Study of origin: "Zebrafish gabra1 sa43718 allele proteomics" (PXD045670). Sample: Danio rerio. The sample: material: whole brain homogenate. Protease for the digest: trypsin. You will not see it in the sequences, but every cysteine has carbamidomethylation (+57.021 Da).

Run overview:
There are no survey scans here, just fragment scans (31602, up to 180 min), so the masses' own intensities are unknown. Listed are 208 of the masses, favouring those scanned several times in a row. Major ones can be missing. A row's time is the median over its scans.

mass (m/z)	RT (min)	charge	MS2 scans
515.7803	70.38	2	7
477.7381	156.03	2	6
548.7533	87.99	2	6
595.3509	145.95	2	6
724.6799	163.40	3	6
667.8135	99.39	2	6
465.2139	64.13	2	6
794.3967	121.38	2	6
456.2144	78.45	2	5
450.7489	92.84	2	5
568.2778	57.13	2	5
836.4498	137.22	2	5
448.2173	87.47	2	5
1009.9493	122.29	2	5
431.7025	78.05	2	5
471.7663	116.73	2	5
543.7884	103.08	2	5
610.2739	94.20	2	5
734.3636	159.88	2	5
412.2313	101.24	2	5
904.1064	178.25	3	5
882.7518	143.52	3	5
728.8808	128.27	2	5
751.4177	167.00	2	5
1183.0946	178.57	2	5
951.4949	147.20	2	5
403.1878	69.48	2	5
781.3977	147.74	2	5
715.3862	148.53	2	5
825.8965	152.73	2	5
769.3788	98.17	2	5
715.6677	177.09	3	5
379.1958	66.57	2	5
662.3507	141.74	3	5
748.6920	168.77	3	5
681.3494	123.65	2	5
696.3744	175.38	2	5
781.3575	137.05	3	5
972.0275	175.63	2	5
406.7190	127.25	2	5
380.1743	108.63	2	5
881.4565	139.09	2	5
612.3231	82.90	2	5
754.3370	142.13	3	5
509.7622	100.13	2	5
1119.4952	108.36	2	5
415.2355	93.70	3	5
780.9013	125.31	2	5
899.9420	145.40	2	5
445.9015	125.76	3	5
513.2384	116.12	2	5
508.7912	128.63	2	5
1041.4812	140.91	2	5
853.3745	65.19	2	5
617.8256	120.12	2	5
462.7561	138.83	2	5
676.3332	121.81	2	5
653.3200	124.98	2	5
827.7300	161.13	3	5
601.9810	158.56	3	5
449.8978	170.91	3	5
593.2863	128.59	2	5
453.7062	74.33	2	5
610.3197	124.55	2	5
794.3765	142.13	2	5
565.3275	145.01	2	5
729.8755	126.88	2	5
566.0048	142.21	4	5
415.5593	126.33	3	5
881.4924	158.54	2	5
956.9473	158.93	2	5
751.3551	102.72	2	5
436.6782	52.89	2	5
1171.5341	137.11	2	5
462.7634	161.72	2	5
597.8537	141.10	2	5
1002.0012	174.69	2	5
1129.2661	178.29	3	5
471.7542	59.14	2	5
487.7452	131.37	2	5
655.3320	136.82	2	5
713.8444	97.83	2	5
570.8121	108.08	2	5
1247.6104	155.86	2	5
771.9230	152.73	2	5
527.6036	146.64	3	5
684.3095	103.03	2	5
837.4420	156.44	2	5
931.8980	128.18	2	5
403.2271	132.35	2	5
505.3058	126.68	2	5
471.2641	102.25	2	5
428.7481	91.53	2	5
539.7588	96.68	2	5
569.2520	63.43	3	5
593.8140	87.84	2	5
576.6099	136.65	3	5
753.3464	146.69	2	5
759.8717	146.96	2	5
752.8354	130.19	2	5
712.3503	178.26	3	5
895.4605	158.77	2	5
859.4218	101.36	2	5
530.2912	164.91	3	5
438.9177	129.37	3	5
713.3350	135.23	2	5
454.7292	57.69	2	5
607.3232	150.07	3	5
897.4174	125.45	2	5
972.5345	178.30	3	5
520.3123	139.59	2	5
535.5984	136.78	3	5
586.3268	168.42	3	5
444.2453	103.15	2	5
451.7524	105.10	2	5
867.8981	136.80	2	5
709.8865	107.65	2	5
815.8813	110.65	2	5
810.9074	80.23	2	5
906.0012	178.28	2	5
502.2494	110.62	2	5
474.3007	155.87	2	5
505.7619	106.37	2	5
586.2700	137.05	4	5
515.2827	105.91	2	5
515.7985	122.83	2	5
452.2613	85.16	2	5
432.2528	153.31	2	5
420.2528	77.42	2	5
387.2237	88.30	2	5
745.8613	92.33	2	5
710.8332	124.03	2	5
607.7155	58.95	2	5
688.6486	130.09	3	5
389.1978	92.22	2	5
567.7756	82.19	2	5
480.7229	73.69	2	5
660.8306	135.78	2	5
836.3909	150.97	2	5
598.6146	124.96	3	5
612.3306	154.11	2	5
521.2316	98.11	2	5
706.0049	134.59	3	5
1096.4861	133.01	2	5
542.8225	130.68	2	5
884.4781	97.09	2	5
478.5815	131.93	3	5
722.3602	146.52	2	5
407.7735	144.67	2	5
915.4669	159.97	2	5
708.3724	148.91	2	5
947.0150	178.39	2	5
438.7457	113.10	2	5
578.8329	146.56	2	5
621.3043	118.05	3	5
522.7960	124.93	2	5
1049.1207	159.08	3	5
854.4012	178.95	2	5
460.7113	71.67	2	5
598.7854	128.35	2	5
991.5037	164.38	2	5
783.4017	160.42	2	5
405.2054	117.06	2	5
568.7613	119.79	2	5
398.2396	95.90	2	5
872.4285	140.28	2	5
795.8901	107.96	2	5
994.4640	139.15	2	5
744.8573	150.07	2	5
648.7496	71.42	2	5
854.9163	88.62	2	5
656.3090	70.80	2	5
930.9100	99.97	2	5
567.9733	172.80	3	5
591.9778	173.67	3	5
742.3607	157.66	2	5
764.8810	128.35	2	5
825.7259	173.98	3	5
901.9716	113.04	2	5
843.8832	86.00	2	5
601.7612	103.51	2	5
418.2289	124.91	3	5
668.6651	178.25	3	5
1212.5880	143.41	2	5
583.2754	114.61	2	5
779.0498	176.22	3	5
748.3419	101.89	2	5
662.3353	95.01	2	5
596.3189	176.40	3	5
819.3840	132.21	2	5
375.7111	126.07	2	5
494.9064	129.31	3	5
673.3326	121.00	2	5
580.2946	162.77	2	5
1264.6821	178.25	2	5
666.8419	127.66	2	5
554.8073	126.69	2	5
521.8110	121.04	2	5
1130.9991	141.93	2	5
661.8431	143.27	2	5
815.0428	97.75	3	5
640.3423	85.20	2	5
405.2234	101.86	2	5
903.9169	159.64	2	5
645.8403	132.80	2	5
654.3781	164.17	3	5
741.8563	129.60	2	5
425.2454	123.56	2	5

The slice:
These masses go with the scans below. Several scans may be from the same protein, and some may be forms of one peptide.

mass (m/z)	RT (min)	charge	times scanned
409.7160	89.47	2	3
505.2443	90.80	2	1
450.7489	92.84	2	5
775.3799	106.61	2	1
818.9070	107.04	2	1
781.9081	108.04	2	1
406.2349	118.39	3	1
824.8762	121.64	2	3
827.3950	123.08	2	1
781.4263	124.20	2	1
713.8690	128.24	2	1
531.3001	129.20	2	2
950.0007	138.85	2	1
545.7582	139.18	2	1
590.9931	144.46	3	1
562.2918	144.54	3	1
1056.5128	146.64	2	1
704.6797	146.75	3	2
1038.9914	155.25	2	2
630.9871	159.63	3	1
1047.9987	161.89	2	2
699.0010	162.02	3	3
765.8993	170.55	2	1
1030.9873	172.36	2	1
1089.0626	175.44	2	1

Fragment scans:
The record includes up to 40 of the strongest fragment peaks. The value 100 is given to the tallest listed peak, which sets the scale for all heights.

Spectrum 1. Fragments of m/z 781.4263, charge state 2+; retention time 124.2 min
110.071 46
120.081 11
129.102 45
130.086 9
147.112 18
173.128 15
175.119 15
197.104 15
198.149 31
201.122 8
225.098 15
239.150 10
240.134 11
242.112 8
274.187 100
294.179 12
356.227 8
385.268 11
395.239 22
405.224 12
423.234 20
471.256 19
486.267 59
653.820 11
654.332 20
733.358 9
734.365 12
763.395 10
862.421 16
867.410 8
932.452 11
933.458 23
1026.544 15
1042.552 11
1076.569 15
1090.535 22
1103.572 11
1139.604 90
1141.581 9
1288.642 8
Ion assignments: 175.119: y1; 274.187: y2; 486.267: y4; 1042.552: y9; 1139.604: y10; 423.234: b4; 1076.569: b10; 1288.642: b12; 405.224: b4-H2O; 395.239: a4; 173.128: SL-CO internal; 197.104: SH-CO internal; 201.122: SL internal; 225.098: SH internal; 110.071: H immonium
Candidate peptides:
#1 VVSHPSLLQDPDVR (confidence 0.90)
Protein: Sorting nexin-1 (snx1a, B3DKJ3)

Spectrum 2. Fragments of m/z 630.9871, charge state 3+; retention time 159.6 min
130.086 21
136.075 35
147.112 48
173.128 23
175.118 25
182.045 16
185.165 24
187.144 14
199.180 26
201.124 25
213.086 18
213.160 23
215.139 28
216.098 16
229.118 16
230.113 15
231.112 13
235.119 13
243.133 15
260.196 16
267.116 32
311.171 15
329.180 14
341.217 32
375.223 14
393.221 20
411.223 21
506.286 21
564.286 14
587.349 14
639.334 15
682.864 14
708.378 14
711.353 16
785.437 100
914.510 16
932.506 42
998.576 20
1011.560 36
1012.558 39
Ion assignments: 147.112: y1; 914.510: y8; 1011.560: y9; 506.286: y9++; 130.086: y1-NH3; 231.112: b2-CH4SO; 267.116: a2; 1012.558: y9 isotope
Candidate peptides:
#1 M(ox)FQETQVPHLLEAGFK (confidence 0.60)
Protein: Guanidinoacetate N-methyltransferase (gamt, Q71N41), if the peptide is right

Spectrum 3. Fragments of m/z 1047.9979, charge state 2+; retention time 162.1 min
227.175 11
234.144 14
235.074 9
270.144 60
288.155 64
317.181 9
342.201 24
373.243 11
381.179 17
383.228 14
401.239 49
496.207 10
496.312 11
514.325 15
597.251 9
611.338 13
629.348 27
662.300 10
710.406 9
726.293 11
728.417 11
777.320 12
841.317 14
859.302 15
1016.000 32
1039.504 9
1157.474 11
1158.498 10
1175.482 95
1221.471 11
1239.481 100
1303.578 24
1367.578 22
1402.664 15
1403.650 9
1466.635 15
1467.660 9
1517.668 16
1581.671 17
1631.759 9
Ion assignments: 234.144: y2; 381.179: y3; 496.207: y4; 597.251: y5; 726.293: y6; 841.317: y7; 1239.481: y10; 1367.578: y11; 1466.635: y12; 1581.671: y13; 288.155: b3; 401.239: b4; 514.325: b5; 629.348: b6; 728.417: b7; 317.181: y3-CH4SO; 662.300: y6-CH4SO; 777.320: y7-CH4SO; 1175.482: y10-CH4SO; 1221.471: y10-H2O; 1303.578: y11-CH4SO; 1517.668: y13-CH4SO; 270.144: b3-H2O; 383.228: b4-H2O; 496.312: b5-H2O; 611.338: b6-H2O; 710.406: b7-H2O; 373.243: a4; 1016.000: precursor-CH4SO++; 227.175: IL internal; 235.074: M(ox)S internal; 342.201: LLD internal
Candidate peptides:
#1 SSILLDVKPWDDETDM(ox)SK (confidence 0.99)
Protein: Eukaryotic translation elongation factor 1 delta a (Guanine nucleotide exchange protein) isoform X1 (eef1da, A0A8M6Z1P2)

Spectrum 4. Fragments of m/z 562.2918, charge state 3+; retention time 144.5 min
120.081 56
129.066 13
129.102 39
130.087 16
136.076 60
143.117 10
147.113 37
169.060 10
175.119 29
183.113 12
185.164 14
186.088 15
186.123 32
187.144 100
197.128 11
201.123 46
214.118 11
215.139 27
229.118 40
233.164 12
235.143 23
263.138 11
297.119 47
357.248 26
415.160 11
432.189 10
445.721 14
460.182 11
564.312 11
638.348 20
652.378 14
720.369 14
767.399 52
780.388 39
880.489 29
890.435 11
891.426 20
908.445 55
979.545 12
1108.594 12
Ion assignments: 147.113: y1; 357.248: y3; 652.378: y6; 767.399: y7; 880.489: y8; 979.545: y9; 1108.594: y10; 129.102: y1-H2O; 130.087: y1-NH3; 169.060: b2-H2O; 297.119: b3-H2O; 460.182: b4-H2O; 136.076: Y immonium
Candidate peptides:
#1 EGQYVEVLDSAHPLK (confidence 0.99)
Protein: Obscurin isoform X1 (obscnb, A0AC58ISB4)

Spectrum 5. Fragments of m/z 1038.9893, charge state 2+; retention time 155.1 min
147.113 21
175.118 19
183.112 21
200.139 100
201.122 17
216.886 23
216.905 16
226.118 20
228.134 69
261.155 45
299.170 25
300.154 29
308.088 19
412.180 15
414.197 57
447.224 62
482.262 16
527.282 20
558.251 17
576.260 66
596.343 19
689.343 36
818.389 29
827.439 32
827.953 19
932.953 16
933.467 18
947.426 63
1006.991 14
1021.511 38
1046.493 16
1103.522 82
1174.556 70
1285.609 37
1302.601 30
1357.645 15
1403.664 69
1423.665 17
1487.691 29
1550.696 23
Ion assignments: 147.113: y1; 261.155: y2; 447.224: y4; 576.260: y5; 689.343: y6; 818.389: y7; 947.426: y8; 1046.493: y9; 1103.522: y10; 1174.556: y11; 1302.601: y12; 1403.664: y13; 1550.696: y14; 228.134: b2; 299.170: b3; 414.197: b4; 527.282: b5; 558.251: y5-H2O; 200.139: a2; 1006.991: precursor-CH4SO++; 300.154: IAD internal
Candidate peptides:
#1 NIADLM(ox)TQAGVEEIEGENK (confidence 0.99)
Protein: a variant or close relative of Heat shock factor-binding protein 1 (hsbp1a, Q5BJ18)

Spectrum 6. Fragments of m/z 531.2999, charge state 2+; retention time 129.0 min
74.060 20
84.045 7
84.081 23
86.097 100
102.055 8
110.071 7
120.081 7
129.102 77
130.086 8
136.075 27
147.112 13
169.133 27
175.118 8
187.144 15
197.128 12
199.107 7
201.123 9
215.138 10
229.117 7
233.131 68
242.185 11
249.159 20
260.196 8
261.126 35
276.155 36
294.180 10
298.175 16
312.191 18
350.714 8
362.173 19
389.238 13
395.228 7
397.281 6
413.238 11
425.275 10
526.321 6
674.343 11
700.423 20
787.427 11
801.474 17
Ion assignments: 276.155: y2; 389.238: y3; 700.423: y6; 350.714: y6++; 801.474: y7; 261.126: b2; 362.173: b3; 197.128: b2-CH4SO; 298.175: b3-CH4SO; 395.228: b4-CH4SO; 233.131: a2; 187.144: IT-CO internal; 199.107: TP internal; 215.138: IT internal; 242.185: IK internal; 294.180: ITP-H2O internal; 312.191: ITP internal; 413.238: ITPT internal; 425.275: PTII internal; 74.060: T immonium; 84.045: E-H2O immonium; 84.081: K-NH3 immonium; 86.097: L/I immonium; 102.055: E immonium
Candidate peptides:
#1 M(ox)ITPTIIKE (confidence 0.99)
Protein: Guanidinoacetate N-methyltransferase (gamt, Q71N41)

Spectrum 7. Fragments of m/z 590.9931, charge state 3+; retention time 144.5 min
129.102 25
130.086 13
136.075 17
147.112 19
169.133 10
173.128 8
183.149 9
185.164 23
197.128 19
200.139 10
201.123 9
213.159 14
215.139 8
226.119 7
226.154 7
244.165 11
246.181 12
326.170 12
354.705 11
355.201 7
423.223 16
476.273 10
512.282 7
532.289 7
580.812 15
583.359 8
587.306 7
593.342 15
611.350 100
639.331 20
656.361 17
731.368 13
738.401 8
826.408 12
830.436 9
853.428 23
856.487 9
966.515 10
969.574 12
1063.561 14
Ion assignments: 147.112: y1; 246.181: y2; 476.273: y4; 639.331: y5; 738.401: y6; 853.428: y7; 966.515: y8; 1063.561: y9; 532.289: y9++; 580.812: y10++; 226.154: b2; 512.282: b5; 611.350: b6; 354.705: b7++; 129.102: y1-H2O; 130.086: y1-NH3; 593.342: b6-H2O; 583.359: a6; 169.133: VP-CO internal; 197.128: VP internal; 226.119: PQ internal; 326.170: PLD internal; 423.223: PPLD internal; 136.075: Y immonium
Candidate peptides:
#1 KPQASVPPLDVYTEVK (confidence 0.99)
Protein: Sorting nexin-1 (snx1a, B3DKJ3)

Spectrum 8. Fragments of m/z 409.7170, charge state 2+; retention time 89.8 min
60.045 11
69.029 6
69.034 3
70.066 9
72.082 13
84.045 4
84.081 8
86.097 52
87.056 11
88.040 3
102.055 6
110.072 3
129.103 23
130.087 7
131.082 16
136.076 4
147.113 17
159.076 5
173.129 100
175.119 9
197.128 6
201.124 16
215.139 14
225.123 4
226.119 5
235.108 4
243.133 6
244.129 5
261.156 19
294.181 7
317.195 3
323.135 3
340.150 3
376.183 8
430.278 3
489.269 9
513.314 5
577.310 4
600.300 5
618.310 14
Ion assignments: 147.113: y1; 261.156: y2; 376.183: y3; 489.269: y4; 618.310: y5; 201.124: b2; 129.103: y1-H2O; 130.087: y1-NH3; 244.129: y2-NH3; 600.300: y5-H2O; 60.045: a1; 173.129: a2; 215.139: LE-CO internal; 225.123: LE-H2O internal; 243.133: LE internal; 84.045: E-H2O immonium; 84.081: K-NH3 immonium; 86.097: L/I immonium; 87.056: N immonium; 88.040: D immonium; 102.055: E immonium
Candidate peptides:
#1 SLELDNK (confidence 0.99)
Protein: Eukaryotic translation elongation factor 1 delta a (Guanine nucleotide exchange protein) isoform X1 (eef1da, A0A8M6Z1P2)

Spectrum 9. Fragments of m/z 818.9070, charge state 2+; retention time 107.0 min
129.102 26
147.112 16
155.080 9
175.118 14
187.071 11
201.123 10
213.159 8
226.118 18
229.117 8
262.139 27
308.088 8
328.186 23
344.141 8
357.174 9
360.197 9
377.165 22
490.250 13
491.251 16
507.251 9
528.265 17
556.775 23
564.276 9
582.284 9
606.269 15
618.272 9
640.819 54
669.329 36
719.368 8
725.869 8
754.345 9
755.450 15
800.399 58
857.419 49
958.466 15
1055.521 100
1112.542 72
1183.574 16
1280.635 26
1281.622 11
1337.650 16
Ion assignments: 175.118: y1; 360.197: y3; 800.399: y8; 857.419: y9; 958.466: y10; 1055.521: y11; 528.265: y11++; 1112.542: y12; 556.775: y12++; 1183.574: y13; 1280.635: y14; 640.819: y14++; 1337.650: y15; 669.329: y15++; 725.869: y16++; 187.071: b2; 357.174: b4; 582.284: b7; 507.251: b6-H2O; 564.276: b7-H2O; 155.080: GP internal; 226.118: GPA internal
Candidate peptides:
#1 GELGPAGPTGPSGAQGQR (confidence 0.99)
Protein: Collagen alpha-2(I) chain isoform X1 (col1a2, Q6IQX2)

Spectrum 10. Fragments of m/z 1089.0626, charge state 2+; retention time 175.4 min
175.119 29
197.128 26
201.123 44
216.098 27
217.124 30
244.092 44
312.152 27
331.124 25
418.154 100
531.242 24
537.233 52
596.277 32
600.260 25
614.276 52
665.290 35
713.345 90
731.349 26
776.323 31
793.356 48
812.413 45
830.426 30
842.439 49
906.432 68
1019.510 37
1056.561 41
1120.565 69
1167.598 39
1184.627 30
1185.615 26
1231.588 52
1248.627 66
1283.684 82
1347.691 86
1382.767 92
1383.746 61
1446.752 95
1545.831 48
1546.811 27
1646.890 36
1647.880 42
Ion assignments: 537.233: y4; 665.290: y5; 793.356: y6; 906.432: y7; 1019.510: y8; 1120.565: y9; 1248.627: y10; 1347.691: y11; 1446.752: y12; 1545.831: y13; 1646.890: y14; 418.154: b4; 531.242: b5; 731.349: b7; 830.426: b8; 776.323: y6-NH3; 842.439: y7-CH4SO; 1056.561: y9-CH4SO; 1184.627: y10-CH4SO; 1231.588: y10-NH3; 1382.767: y12-CH4SO; 614.276: b6-H2O; 713.345: b7-H2O; 812.413: b8-H2O; 201.123: TV internal; 216.098: SQ internal; 244.092: QD internal; 331.124: SQD internal; 1647.880: y14 isotope
Candidate peptides:
#1 SSQDLTVVVQTLLQQM(ox)QDK (confidence 0.99)
Protein: Heat shock factor-binding protein 1 (hsbp1a, Q5BJ18)

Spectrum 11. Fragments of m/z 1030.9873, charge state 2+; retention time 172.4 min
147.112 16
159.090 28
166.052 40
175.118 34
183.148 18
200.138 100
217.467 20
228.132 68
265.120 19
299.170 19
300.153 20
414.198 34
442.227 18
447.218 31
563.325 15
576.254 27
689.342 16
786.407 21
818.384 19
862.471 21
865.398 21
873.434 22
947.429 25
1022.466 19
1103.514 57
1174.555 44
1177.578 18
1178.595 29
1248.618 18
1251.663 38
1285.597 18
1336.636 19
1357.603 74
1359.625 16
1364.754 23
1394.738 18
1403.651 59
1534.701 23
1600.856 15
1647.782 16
Against scan 5, this peptide measures about 16.00 Da lighter. Shared peaks include that scan's y4, y5, y6, y7, y8, y10, y11 and y13. Shifted by that mass: scan 5's y14 to 1534.701.
Ion assignments: 147.112: y1; 447.218: y4; 576.254: y5; 689.342: y6; 818.384: y7; 947.429: y8; 1103.514: y10; 1174.555: y11; 1403.651: y13; 1534.701: y14; 1647.782: y15; 228.132: b2; 299.170: b3; 414.198: b4; 1285.597: y12-NH3; 200.138: a2; 1022.466: precursor-NH3++; 300.153: IAD internal
Candidate peptides:
#1 NIADLMTQAGVEEIEGENK (confidence 0.90)
Protein: a variant or close relative of Heat shock factor-binding protein 1 (hsbp1a, Q5BJ18)

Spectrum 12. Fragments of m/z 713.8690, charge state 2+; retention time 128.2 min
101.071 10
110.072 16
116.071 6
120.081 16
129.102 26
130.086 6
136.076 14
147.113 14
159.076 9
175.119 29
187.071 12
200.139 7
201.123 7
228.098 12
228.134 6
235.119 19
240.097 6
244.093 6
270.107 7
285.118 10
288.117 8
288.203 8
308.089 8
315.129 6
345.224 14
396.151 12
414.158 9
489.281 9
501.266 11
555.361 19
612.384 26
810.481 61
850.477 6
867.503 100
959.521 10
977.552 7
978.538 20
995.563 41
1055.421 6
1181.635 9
Ion assignments: 175.119: y1; 288.203: y2; 345.224: y3; 555.361: y5; 612.384: y6; 810.481: y8; 867.503: y9; 995.563: y10; 1181.635: y12; 850.477: y9-NH3; 977.552: y10-H2O; 978.538: y10-NH3; 489.281: y10-H2O++; 228.098: b3-H2O; 285.118: b4-H2O; 414.158: b5-H2O; 159.076: TG internal; 187.071: GE internal; 270.107: TGE-H2O internal; 288.117: TGE internal; 315.129: GEQ internal; 101.071: Q immonium
Candidate peptides:
#1 GSTGEQGPTGPLGLR (confidence 0.99)
Protein: Collagen alpha-2(I) chain isoform X1 (col1a2, Q6IQX2)

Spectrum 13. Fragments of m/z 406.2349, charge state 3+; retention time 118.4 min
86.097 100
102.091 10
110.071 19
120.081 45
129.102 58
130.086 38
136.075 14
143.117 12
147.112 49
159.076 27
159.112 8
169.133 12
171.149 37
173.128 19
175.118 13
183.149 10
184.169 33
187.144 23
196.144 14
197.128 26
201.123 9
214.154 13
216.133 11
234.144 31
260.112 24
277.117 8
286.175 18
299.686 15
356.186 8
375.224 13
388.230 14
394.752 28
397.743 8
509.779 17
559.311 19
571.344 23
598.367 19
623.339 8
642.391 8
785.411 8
Ion assignments: 147.112: y1; 234.144: y2; 394.752: y7++; 509.779: y9++; 559.311: y10++; 129.102: y1-H2O; 130.086: y1-NH3; 216.133: y2-H2O; 171.149: a2; 286.175: a3; 86.097: L/I immonium
Candidate peptides:
#1 VVDDLRATLSK (confidence 0.95)
Protein: Eukaryotic translation elongation factor 1 delta a (Guanine nucleotide exchange protein) isoform X1 (eef1da, A0A8M6Z1P2)

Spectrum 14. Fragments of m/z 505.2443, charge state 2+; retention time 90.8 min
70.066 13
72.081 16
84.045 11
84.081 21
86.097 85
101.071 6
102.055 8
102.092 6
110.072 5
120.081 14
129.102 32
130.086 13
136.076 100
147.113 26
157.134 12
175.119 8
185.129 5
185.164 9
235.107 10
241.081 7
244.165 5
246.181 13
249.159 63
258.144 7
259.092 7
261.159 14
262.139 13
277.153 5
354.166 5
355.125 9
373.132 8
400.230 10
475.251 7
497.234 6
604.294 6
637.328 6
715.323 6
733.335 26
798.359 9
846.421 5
Ion assignments: 147.113: y1; 262.139: y2; 475.251: y4; 604.294: y5; 733.335: y6; 846.421: y7; 277.153: b2; 129.102: y1-H2O; 130.086: y1-NH3; 715.323: y6-H2O; 249.159: a2; 241.081: EE-H2O internal; 259.092: EE internal; 355.125: EEN-H2O internal; 373.132: EEN internal; 72.081: V immonium; 84.045: E-H2O immonium; 84.081: K-NH3 immonium; 86.097: L/I immonium; 102.055: E immonium; 136.076: Y immonium
Candidate peptides:
#1 YIEENVDK (confidence 0.99)
Protein: Reticulocalbin 3, EF-hand calcium binding domain (rcn3, Q6IQR6)

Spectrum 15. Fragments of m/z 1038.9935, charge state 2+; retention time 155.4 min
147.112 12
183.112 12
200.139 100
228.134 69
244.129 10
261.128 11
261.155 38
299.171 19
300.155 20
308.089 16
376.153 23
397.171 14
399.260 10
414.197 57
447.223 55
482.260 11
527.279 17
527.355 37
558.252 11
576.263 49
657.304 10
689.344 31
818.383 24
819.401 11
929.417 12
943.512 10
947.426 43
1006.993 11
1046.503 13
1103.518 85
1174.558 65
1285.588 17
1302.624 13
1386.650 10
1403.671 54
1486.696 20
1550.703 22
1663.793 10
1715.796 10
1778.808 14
Same precursor as scan 5 and at about the same time. The peaks in common include scan 5's y7, y8, y9, y10, y11, y12, y13 and y14.
Ion assignments: 147.112: y1; 261.155: y2; 447.223: y4; 576.263: y5; 689.344: y6; 818.383: y7; 947.426: y8; 1046.503: y9; 1103.518: y10; 1174.558: y11; 1302.624: y12; 1403.671: y13; 1550.703: y14; 1663.793: y15; 1778.808: y16; 228.134: b2; 299.171: b3; 414.197: b4; 527.279: b5; 244.129: y2-NH3; 558.252: y5-H2O; 929.417: y8-H2O; 1285.588: y12-NH3; 1386.650: y13-NH3; 1486.696: y14-CH4SO; 397.171: b4-NH3; 657.304: b6-NH3; 200.139: a2; 1006.993: precursor-CH4SO++; 261.128: LM(ox) internal; 300.155: IAD internal; 376.153: DLM(ox) internal
Candidate peptides:
#1 NIADLM(ox)TQAGVEEIEGENK (confidence 0.99)
Protein: a variant or close relative of Heat shock factor-binding protein 1 (hsbp1a, Q5BJ18)

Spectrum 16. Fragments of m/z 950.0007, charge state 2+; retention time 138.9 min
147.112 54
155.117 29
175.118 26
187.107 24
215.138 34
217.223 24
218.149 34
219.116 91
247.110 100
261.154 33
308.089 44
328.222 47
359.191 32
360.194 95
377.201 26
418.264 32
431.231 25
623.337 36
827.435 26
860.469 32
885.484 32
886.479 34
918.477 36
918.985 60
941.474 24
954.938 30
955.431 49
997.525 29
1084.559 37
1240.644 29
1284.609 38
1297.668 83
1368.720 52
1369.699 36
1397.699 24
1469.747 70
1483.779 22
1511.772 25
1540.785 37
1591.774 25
Ion assignments: 147.112: y1; 261.154: y2; 1284.609: b11; 1397.699: b12; 1369.699: a12; 941.474: precursor-NH3++
Candidate peptides:
#1 SELGQLRQENELLQNK (confidence 0.80)
Protein: Macoilin-1 (Maco1a, Q2TLY2) (or a close relative), if the peptide is right

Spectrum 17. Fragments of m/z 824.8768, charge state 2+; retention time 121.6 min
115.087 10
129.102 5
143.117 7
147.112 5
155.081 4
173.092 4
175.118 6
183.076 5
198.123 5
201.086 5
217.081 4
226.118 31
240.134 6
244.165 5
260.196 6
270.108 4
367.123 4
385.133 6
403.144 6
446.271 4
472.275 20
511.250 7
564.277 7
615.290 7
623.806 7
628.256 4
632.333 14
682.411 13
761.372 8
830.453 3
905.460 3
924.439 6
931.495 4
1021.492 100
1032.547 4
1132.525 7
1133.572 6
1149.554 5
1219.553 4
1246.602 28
Ion assignments: 175.118: y1; 446.271: y4; 632.333: y6; 761.372: y7; 924.439: y8; 1021.492: y9; 511.250: y9++; 1149.554: y10; 1246.602: y11; 623.806: y11++; 201.086: b2; 403.144: b4; 628.256: b6; 1132.525: y10-NH3; 615.290: y11-NH3++; 183.076: b2-H2O; 270.108: b3-H2O; 385.133: b4-H2O; 173.092: a2; 198.123: PQ-CO internal; 217.081: ES internal; 226.118: PQ internal
Candidate peptides:
#1 EASDPQPYEGESALR (confidence 0.99)
Protein: F-actin-capping protein subunit alpha (capza1b, Q6ZM50)

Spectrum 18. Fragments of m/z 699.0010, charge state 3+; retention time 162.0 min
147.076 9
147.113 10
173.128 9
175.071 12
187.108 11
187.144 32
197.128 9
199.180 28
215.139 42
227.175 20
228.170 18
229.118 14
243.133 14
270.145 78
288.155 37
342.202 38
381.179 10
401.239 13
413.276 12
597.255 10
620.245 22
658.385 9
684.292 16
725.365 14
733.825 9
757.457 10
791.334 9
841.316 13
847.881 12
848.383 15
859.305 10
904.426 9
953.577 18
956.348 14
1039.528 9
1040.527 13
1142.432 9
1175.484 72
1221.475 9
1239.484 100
The same neutral mass as scan 3, at another charge and at about the same time. The peaks in common include scan 3's b3, b4, y3, y5, y7 and y10.
Ion assignments: 147.113: y1; 381.179: y3; 597.255: y5; 841.316: y7; 956.348: y8; 1142.432: y9; 1239.484: y10; 620.245: y10++; 684.292: y11++; 733.825: y12++; 791.334: y13++; 847.881: y14++; 904.426: y15++; 175.071: b2; 288.155: b3; 401.239: b4; 1175.484: y10-CH4SO; 1221.475: y10-H2O; 270.145: b3-H2O; 147.076: a2; 199.180: IL-CO internal; 227.175: IL internal; 228.170: VK internal; 229.118: LD internal; 342.202: LLD internal; 848.383: y14++ isotope
Candidate peptides:
#1 SSILLDVKPWDDETDM(ox)SK (confidence 0.99)
Protein: Eukaryotic translation elongation factor 1 delta a (Guanine nucleotide exchange protein) isoform X1 (eef1da, A0A8M6Z1P2)

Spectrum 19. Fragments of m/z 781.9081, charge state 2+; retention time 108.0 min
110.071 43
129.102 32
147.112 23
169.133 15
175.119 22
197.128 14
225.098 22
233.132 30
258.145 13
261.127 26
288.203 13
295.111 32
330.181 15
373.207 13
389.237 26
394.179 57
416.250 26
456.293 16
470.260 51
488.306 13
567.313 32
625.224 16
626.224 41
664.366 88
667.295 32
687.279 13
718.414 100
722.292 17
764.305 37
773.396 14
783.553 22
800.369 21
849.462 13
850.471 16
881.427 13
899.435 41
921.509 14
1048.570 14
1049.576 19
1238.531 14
Ion assignments: 147.112: y1; 373.207: y3; 470.260: y4; 567.313: y5; 664.366: y6; 225.098: b2; 687.279: b6; 800.369: b7; 899.435: b8; 129.102: y1-H2O; 258.145: y2-H2O; 881.427: b8-H2O; 110.071: H immonium
Candidate peptides:
#1 HSQNGYIVPPPPEK (confidence 0.90)
Protein: Sorting nexin-1 (snx1a, B3DKJ3)

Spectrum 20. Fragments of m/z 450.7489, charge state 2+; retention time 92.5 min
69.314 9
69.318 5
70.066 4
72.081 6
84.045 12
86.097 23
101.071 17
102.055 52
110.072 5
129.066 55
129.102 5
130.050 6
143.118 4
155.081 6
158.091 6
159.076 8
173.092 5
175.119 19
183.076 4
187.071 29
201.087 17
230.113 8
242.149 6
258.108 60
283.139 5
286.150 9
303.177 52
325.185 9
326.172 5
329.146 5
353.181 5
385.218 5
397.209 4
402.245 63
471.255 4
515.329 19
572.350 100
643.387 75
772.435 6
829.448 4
Ion assignments: 175.119: y1; 303.177: y3; 402.245: y4; 515.329: y5; 572.350: y6; 643.387: y7; 772.435: y8; 829.448: y9; 129.066: b2; 258.108: b3; 329.146: b4; 158.091: y1-NH3; 286.150: y3-NH3; 385.218: y4-NH3; 101.071: a2; 230.113: a3; 159.076: GE-CO internal; 173.092: EA-CO internal; 183.076: EA-H2O internal; 187.071: GE internal; 201.087: EA internal; 242.149: AGL internal; 72.081: V immonium; 84.045: E-H2O immonium; 86.097: L/I immonium; 102.055: E immonium
Candidate peptides:
#1 AGEAGLVGAR (confidence 0.99)
Protein: Collagen alpha-2(I) chain isoform X1 (col1a2, Q6IQX2)

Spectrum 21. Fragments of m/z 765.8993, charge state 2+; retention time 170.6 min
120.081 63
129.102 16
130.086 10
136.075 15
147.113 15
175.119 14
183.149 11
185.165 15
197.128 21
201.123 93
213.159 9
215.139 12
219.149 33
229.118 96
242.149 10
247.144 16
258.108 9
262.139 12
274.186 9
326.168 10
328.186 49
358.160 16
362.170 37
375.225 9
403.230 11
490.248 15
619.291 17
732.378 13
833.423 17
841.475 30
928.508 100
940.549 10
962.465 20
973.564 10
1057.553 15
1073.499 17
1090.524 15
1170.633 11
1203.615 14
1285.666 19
Ion assignments: 147.113: y1; 262.139: y2; 375.225: y3; 490.248: y4; 619.291: y5; 732.378: y6; 833.423: y7; 962.465: y8; 1090.524: y9; 1203.615: y10; 229.118: b2; 328.186: b3; 129.102: y1-H2O; 130.086: y1-NH3; 1073.499: y9-NH3; 201.123: a2; 185.165: IV-CO internal; 197.128: TI-H2O internal; 213.159: IV internal; 215.139: TI internal; 242.149: IQ internal; 258.108: QE internal; 358.160: IED internal
Candidate peptides:
#1 DIVIQETIEDIDK (confidence 0.99)
Protein: Reticulocalbin 3, EF-hand calcium binding domain (rcn3, Q6IQR6)

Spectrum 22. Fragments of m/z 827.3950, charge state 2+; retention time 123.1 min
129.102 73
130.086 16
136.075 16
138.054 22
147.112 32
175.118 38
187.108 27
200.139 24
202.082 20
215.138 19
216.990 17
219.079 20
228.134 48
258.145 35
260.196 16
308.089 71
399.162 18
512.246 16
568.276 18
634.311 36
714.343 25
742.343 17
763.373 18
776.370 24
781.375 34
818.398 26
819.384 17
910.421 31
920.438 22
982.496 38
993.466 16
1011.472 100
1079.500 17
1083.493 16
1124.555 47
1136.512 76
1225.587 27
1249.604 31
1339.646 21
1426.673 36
Ion assignments: 175.118: y1; 1079.500: y10; 1136.512: y11; 1249.604: y12; 187.108: b2; 258.145: b3; 818.398: precursor-H2O++
Candidate peptides:
#1 SVAM(ox)LGSSEDNTALSR (confidence 0.90)
Protein: Sorting nexin-1 (snx1a, B3DKJ3)
Probable second peptide in the scan: INSNTITEFSERDK (2+), giving 147.112: y1; 228.134: b2; 634.311: y5; 910.421: y7; 1011.472: y8; 1124.555: y9; 1339.646: y11; 1426.673: y12

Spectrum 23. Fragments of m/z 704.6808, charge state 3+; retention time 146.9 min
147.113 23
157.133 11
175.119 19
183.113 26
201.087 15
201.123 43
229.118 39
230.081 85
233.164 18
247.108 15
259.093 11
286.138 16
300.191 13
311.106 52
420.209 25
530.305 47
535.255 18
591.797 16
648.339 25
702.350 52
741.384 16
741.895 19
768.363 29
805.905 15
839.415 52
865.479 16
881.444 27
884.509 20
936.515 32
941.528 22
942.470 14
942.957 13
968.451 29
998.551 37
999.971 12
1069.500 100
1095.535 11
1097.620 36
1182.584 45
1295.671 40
Ion assignments: 175.119: y1; 530.305: y5; 702.350: y7; 839.415: y8; 420.209: y8++; 968.451: y9; 1069.500: y10; 535.255: y10++; 1182.584: y11; 591.797: y11++; 1295.671: y12; 648.339: y12++; 741.384: y14++; 805.905: y15++; 999.971: y19++; 229.118: b2; 286.138: b3; 201.123: a2; 259.093: EE internal; 300.191: SVL internal
Candidate peptides:
#1 LDGSEESVLITEHGDLGQGR (confidence 0.99)
Protein: F-actin-capping protein subunit alpha (capza1b, Q6ZM50)

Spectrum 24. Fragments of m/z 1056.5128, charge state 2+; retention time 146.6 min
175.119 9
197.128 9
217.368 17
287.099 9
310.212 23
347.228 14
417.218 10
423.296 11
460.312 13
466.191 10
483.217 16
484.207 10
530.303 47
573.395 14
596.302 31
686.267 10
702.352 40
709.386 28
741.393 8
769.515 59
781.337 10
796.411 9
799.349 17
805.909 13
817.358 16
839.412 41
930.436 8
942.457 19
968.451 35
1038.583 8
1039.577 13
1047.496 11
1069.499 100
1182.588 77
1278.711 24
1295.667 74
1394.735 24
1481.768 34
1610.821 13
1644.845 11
The same neutral mass as scan 23, at another charge and at about the same time. Recurring here: that scan's y7, y8, y9, y10, y11, y12, y14++ and y15++.
Ion assignments: 175.119: y1; 417.218: y4; 530.303: y5; 702.352: y7; 839.412: y8; 968.451: y9; 1069.499: y10; 1182.588: y11; 1295.667: y12; 1394.735: y13; 1481.768: y14; 741.393: y14++; 1610.821: y15; 805.909: y15++; 942.457: y18++; 817.358: b8; 930.436: b9; 484.207: b5-H2O; 799.349: b8-H2O
Candidate peptides:
#1 LDGSEESVLITEHGDLGQGR (confidence 0.99)
Protein: F-actin-capping protein subunit alpha (capza1b, Q6ZM50)

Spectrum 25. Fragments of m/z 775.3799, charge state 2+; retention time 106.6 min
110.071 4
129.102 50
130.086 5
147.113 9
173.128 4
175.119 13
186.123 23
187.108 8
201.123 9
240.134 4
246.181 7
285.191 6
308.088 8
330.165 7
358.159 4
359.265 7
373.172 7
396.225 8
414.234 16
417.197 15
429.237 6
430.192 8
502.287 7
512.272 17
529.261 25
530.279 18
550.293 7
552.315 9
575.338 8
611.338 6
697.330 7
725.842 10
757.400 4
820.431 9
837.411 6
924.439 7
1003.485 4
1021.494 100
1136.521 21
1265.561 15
Ion assignments: 175.119: y1; 550.293: y4; 837.411: y7; 924.439: y8; 1021.494: y9; 1136.521: y10; 1265.561: y11; 697.330: y12++; 725.842: y13++; 285.191: b3; 414.234: b4; 529.261: b5; 1003.485: y9-H2O; 396.225: b4-H2O; 129.102: a2; 186.123: GK internal; 373.172: KED internal; 430.192: GKED internal
Candidate peptides:
#1 VGKEDPSSAEFVER (confidence 0.99)
Protein: Sorting nexin-1 (snx1a, B3DKJ3)

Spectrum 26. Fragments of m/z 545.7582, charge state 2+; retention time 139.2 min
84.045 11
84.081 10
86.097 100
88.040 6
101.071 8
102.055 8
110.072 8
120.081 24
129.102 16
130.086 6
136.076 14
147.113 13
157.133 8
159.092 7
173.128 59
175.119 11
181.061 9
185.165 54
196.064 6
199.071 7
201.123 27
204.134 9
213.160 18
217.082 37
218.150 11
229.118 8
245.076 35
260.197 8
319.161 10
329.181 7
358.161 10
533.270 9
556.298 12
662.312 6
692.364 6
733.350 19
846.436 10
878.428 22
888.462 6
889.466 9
Ion assignments: 147.113: y1; 218.150: y2; 533.270: y4; 662.312: y5; 733.350: y6; 846.436: y7; 245.076: b2; 358.161: b3; 129.102: y1-H2O; 130.086: y1-NH3; 201.123: y2-NH3; 329.181: y3-H2O; 88.040: a1; 217.082: a2; 84.045: E-H2O immonium; 84.081: K-NH3 immonium; 86.097: L/I immonium; 102.055: E immonium; 159.092: W immonium
Candidate peptides:
#1 DEIAEWEAK (confidence 0.99)
Protein: Sorting nexin-1 (snx1a, B3DKJ3)

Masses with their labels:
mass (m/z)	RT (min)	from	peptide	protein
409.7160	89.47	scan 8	SLELDNK	eef1da
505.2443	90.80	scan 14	YIEENVDK	rcn3
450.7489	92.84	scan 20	AGEAGLVGAR	col1a2
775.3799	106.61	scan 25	VGKEDPSSAEFVER	snx1a
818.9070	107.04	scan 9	GELGPAGPTGPSGAQGQR	col1a2
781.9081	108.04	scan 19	HSQNGYIVPPPPEK	snx1a
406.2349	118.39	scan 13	VVDDLRATLSK	eef1da
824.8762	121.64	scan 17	EASDPQPYEGESALR	capza1b
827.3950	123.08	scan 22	SVAM(ox)LGSSEDNTALSR	snx1a
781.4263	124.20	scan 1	VVSHPSLLQDPDVR	snx1a
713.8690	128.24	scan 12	GSTGEQGPTGPLGLR	col1a2
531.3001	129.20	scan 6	M(ox)ITPTIIKE	gamt
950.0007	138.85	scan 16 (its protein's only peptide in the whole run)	SELGQLRQENELLQNK (uncertain)	Maco1a (or a close relative), if the peptide is right (rests on one peptide)
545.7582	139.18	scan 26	DEIAEWEAK	snx1a
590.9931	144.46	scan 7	KPQASVPPLDVYTEVK	snx1a
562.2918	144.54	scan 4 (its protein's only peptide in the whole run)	EGQYVEVLDSAHPLK	obscnb (rests on one peptide)
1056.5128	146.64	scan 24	LDGSEESVLITEHGDLGQGR	capza1b
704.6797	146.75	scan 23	LDGSEESVLITEHGDLGQGR	capza1b
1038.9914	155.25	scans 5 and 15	NIADLM(ox)TQAGVEEIEGENK	a variant or close relative of hsbp1a
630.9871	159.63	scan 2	M(ox)FQETQVPHLLEAGFK (uncertain)	gamt, if the peptide is right
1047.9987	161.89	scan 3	SSILLDVKPWDDETDM(ox)SK	eef1da
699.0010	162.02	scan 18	SSILLDVKPWDDETDM(ox)SK	eef1da
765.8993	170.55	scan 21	DIVIQETIEDIDK	rcn3
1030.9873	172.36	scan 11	NIADLMTQAGVEEIEGENK	a variant or close relative of hsbp1a
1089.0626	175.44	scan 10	SSQDLTVVVQTLLQQM(ox)QDK	hsbp1a

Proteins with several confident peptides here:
- Scans 1, 7, 19, 22, 25 and 26: 6 peptides of Sorting nexin-1 (snx1a, B3DKJ3). These scans cover residues 169-184, 341-354, 364-377, 389-402, 490-505 and 591-599 of its 662 residues.
- Scans 3, 8, 13 and 18: 3 peptides of Eukaryotic translation elongation factor 1 delta a (Guanine nucleotide exchange protein) isoform X1 (eef1da, A0A8M6Z1P2). These scans cover residues 275-281, 286-296 and 378-395 of its 463 residues.
- Scans 5, 10, 11 and 15: 2 peptides of Heat shock factor-binding protein 1 (hsbp1a, Q5BJ18) or of its close relatives.
- Scans 9, 12 and 20: 3 peptides of Collagen alpha-2(I) chain isoform X1 (col1a2, Q6IQX2). These scans cover residues 255-272, 372-386 and 431-440 of its 1352 residues.
- Scans 14 and 21: 2 peptides of Reticulocalbin 3, EF-hand calcium binding domain (rcn3, Q6IQR6). These scans cover residues 102-109 and 190-202 of its 316 residues.
- Scans 17, 23 and 24: 2 peptides of F-actin-capping protein subunit alpha (capza1b, Q6ZM50). These scans cover residues 67-86 and 104-118 of its 286 residues.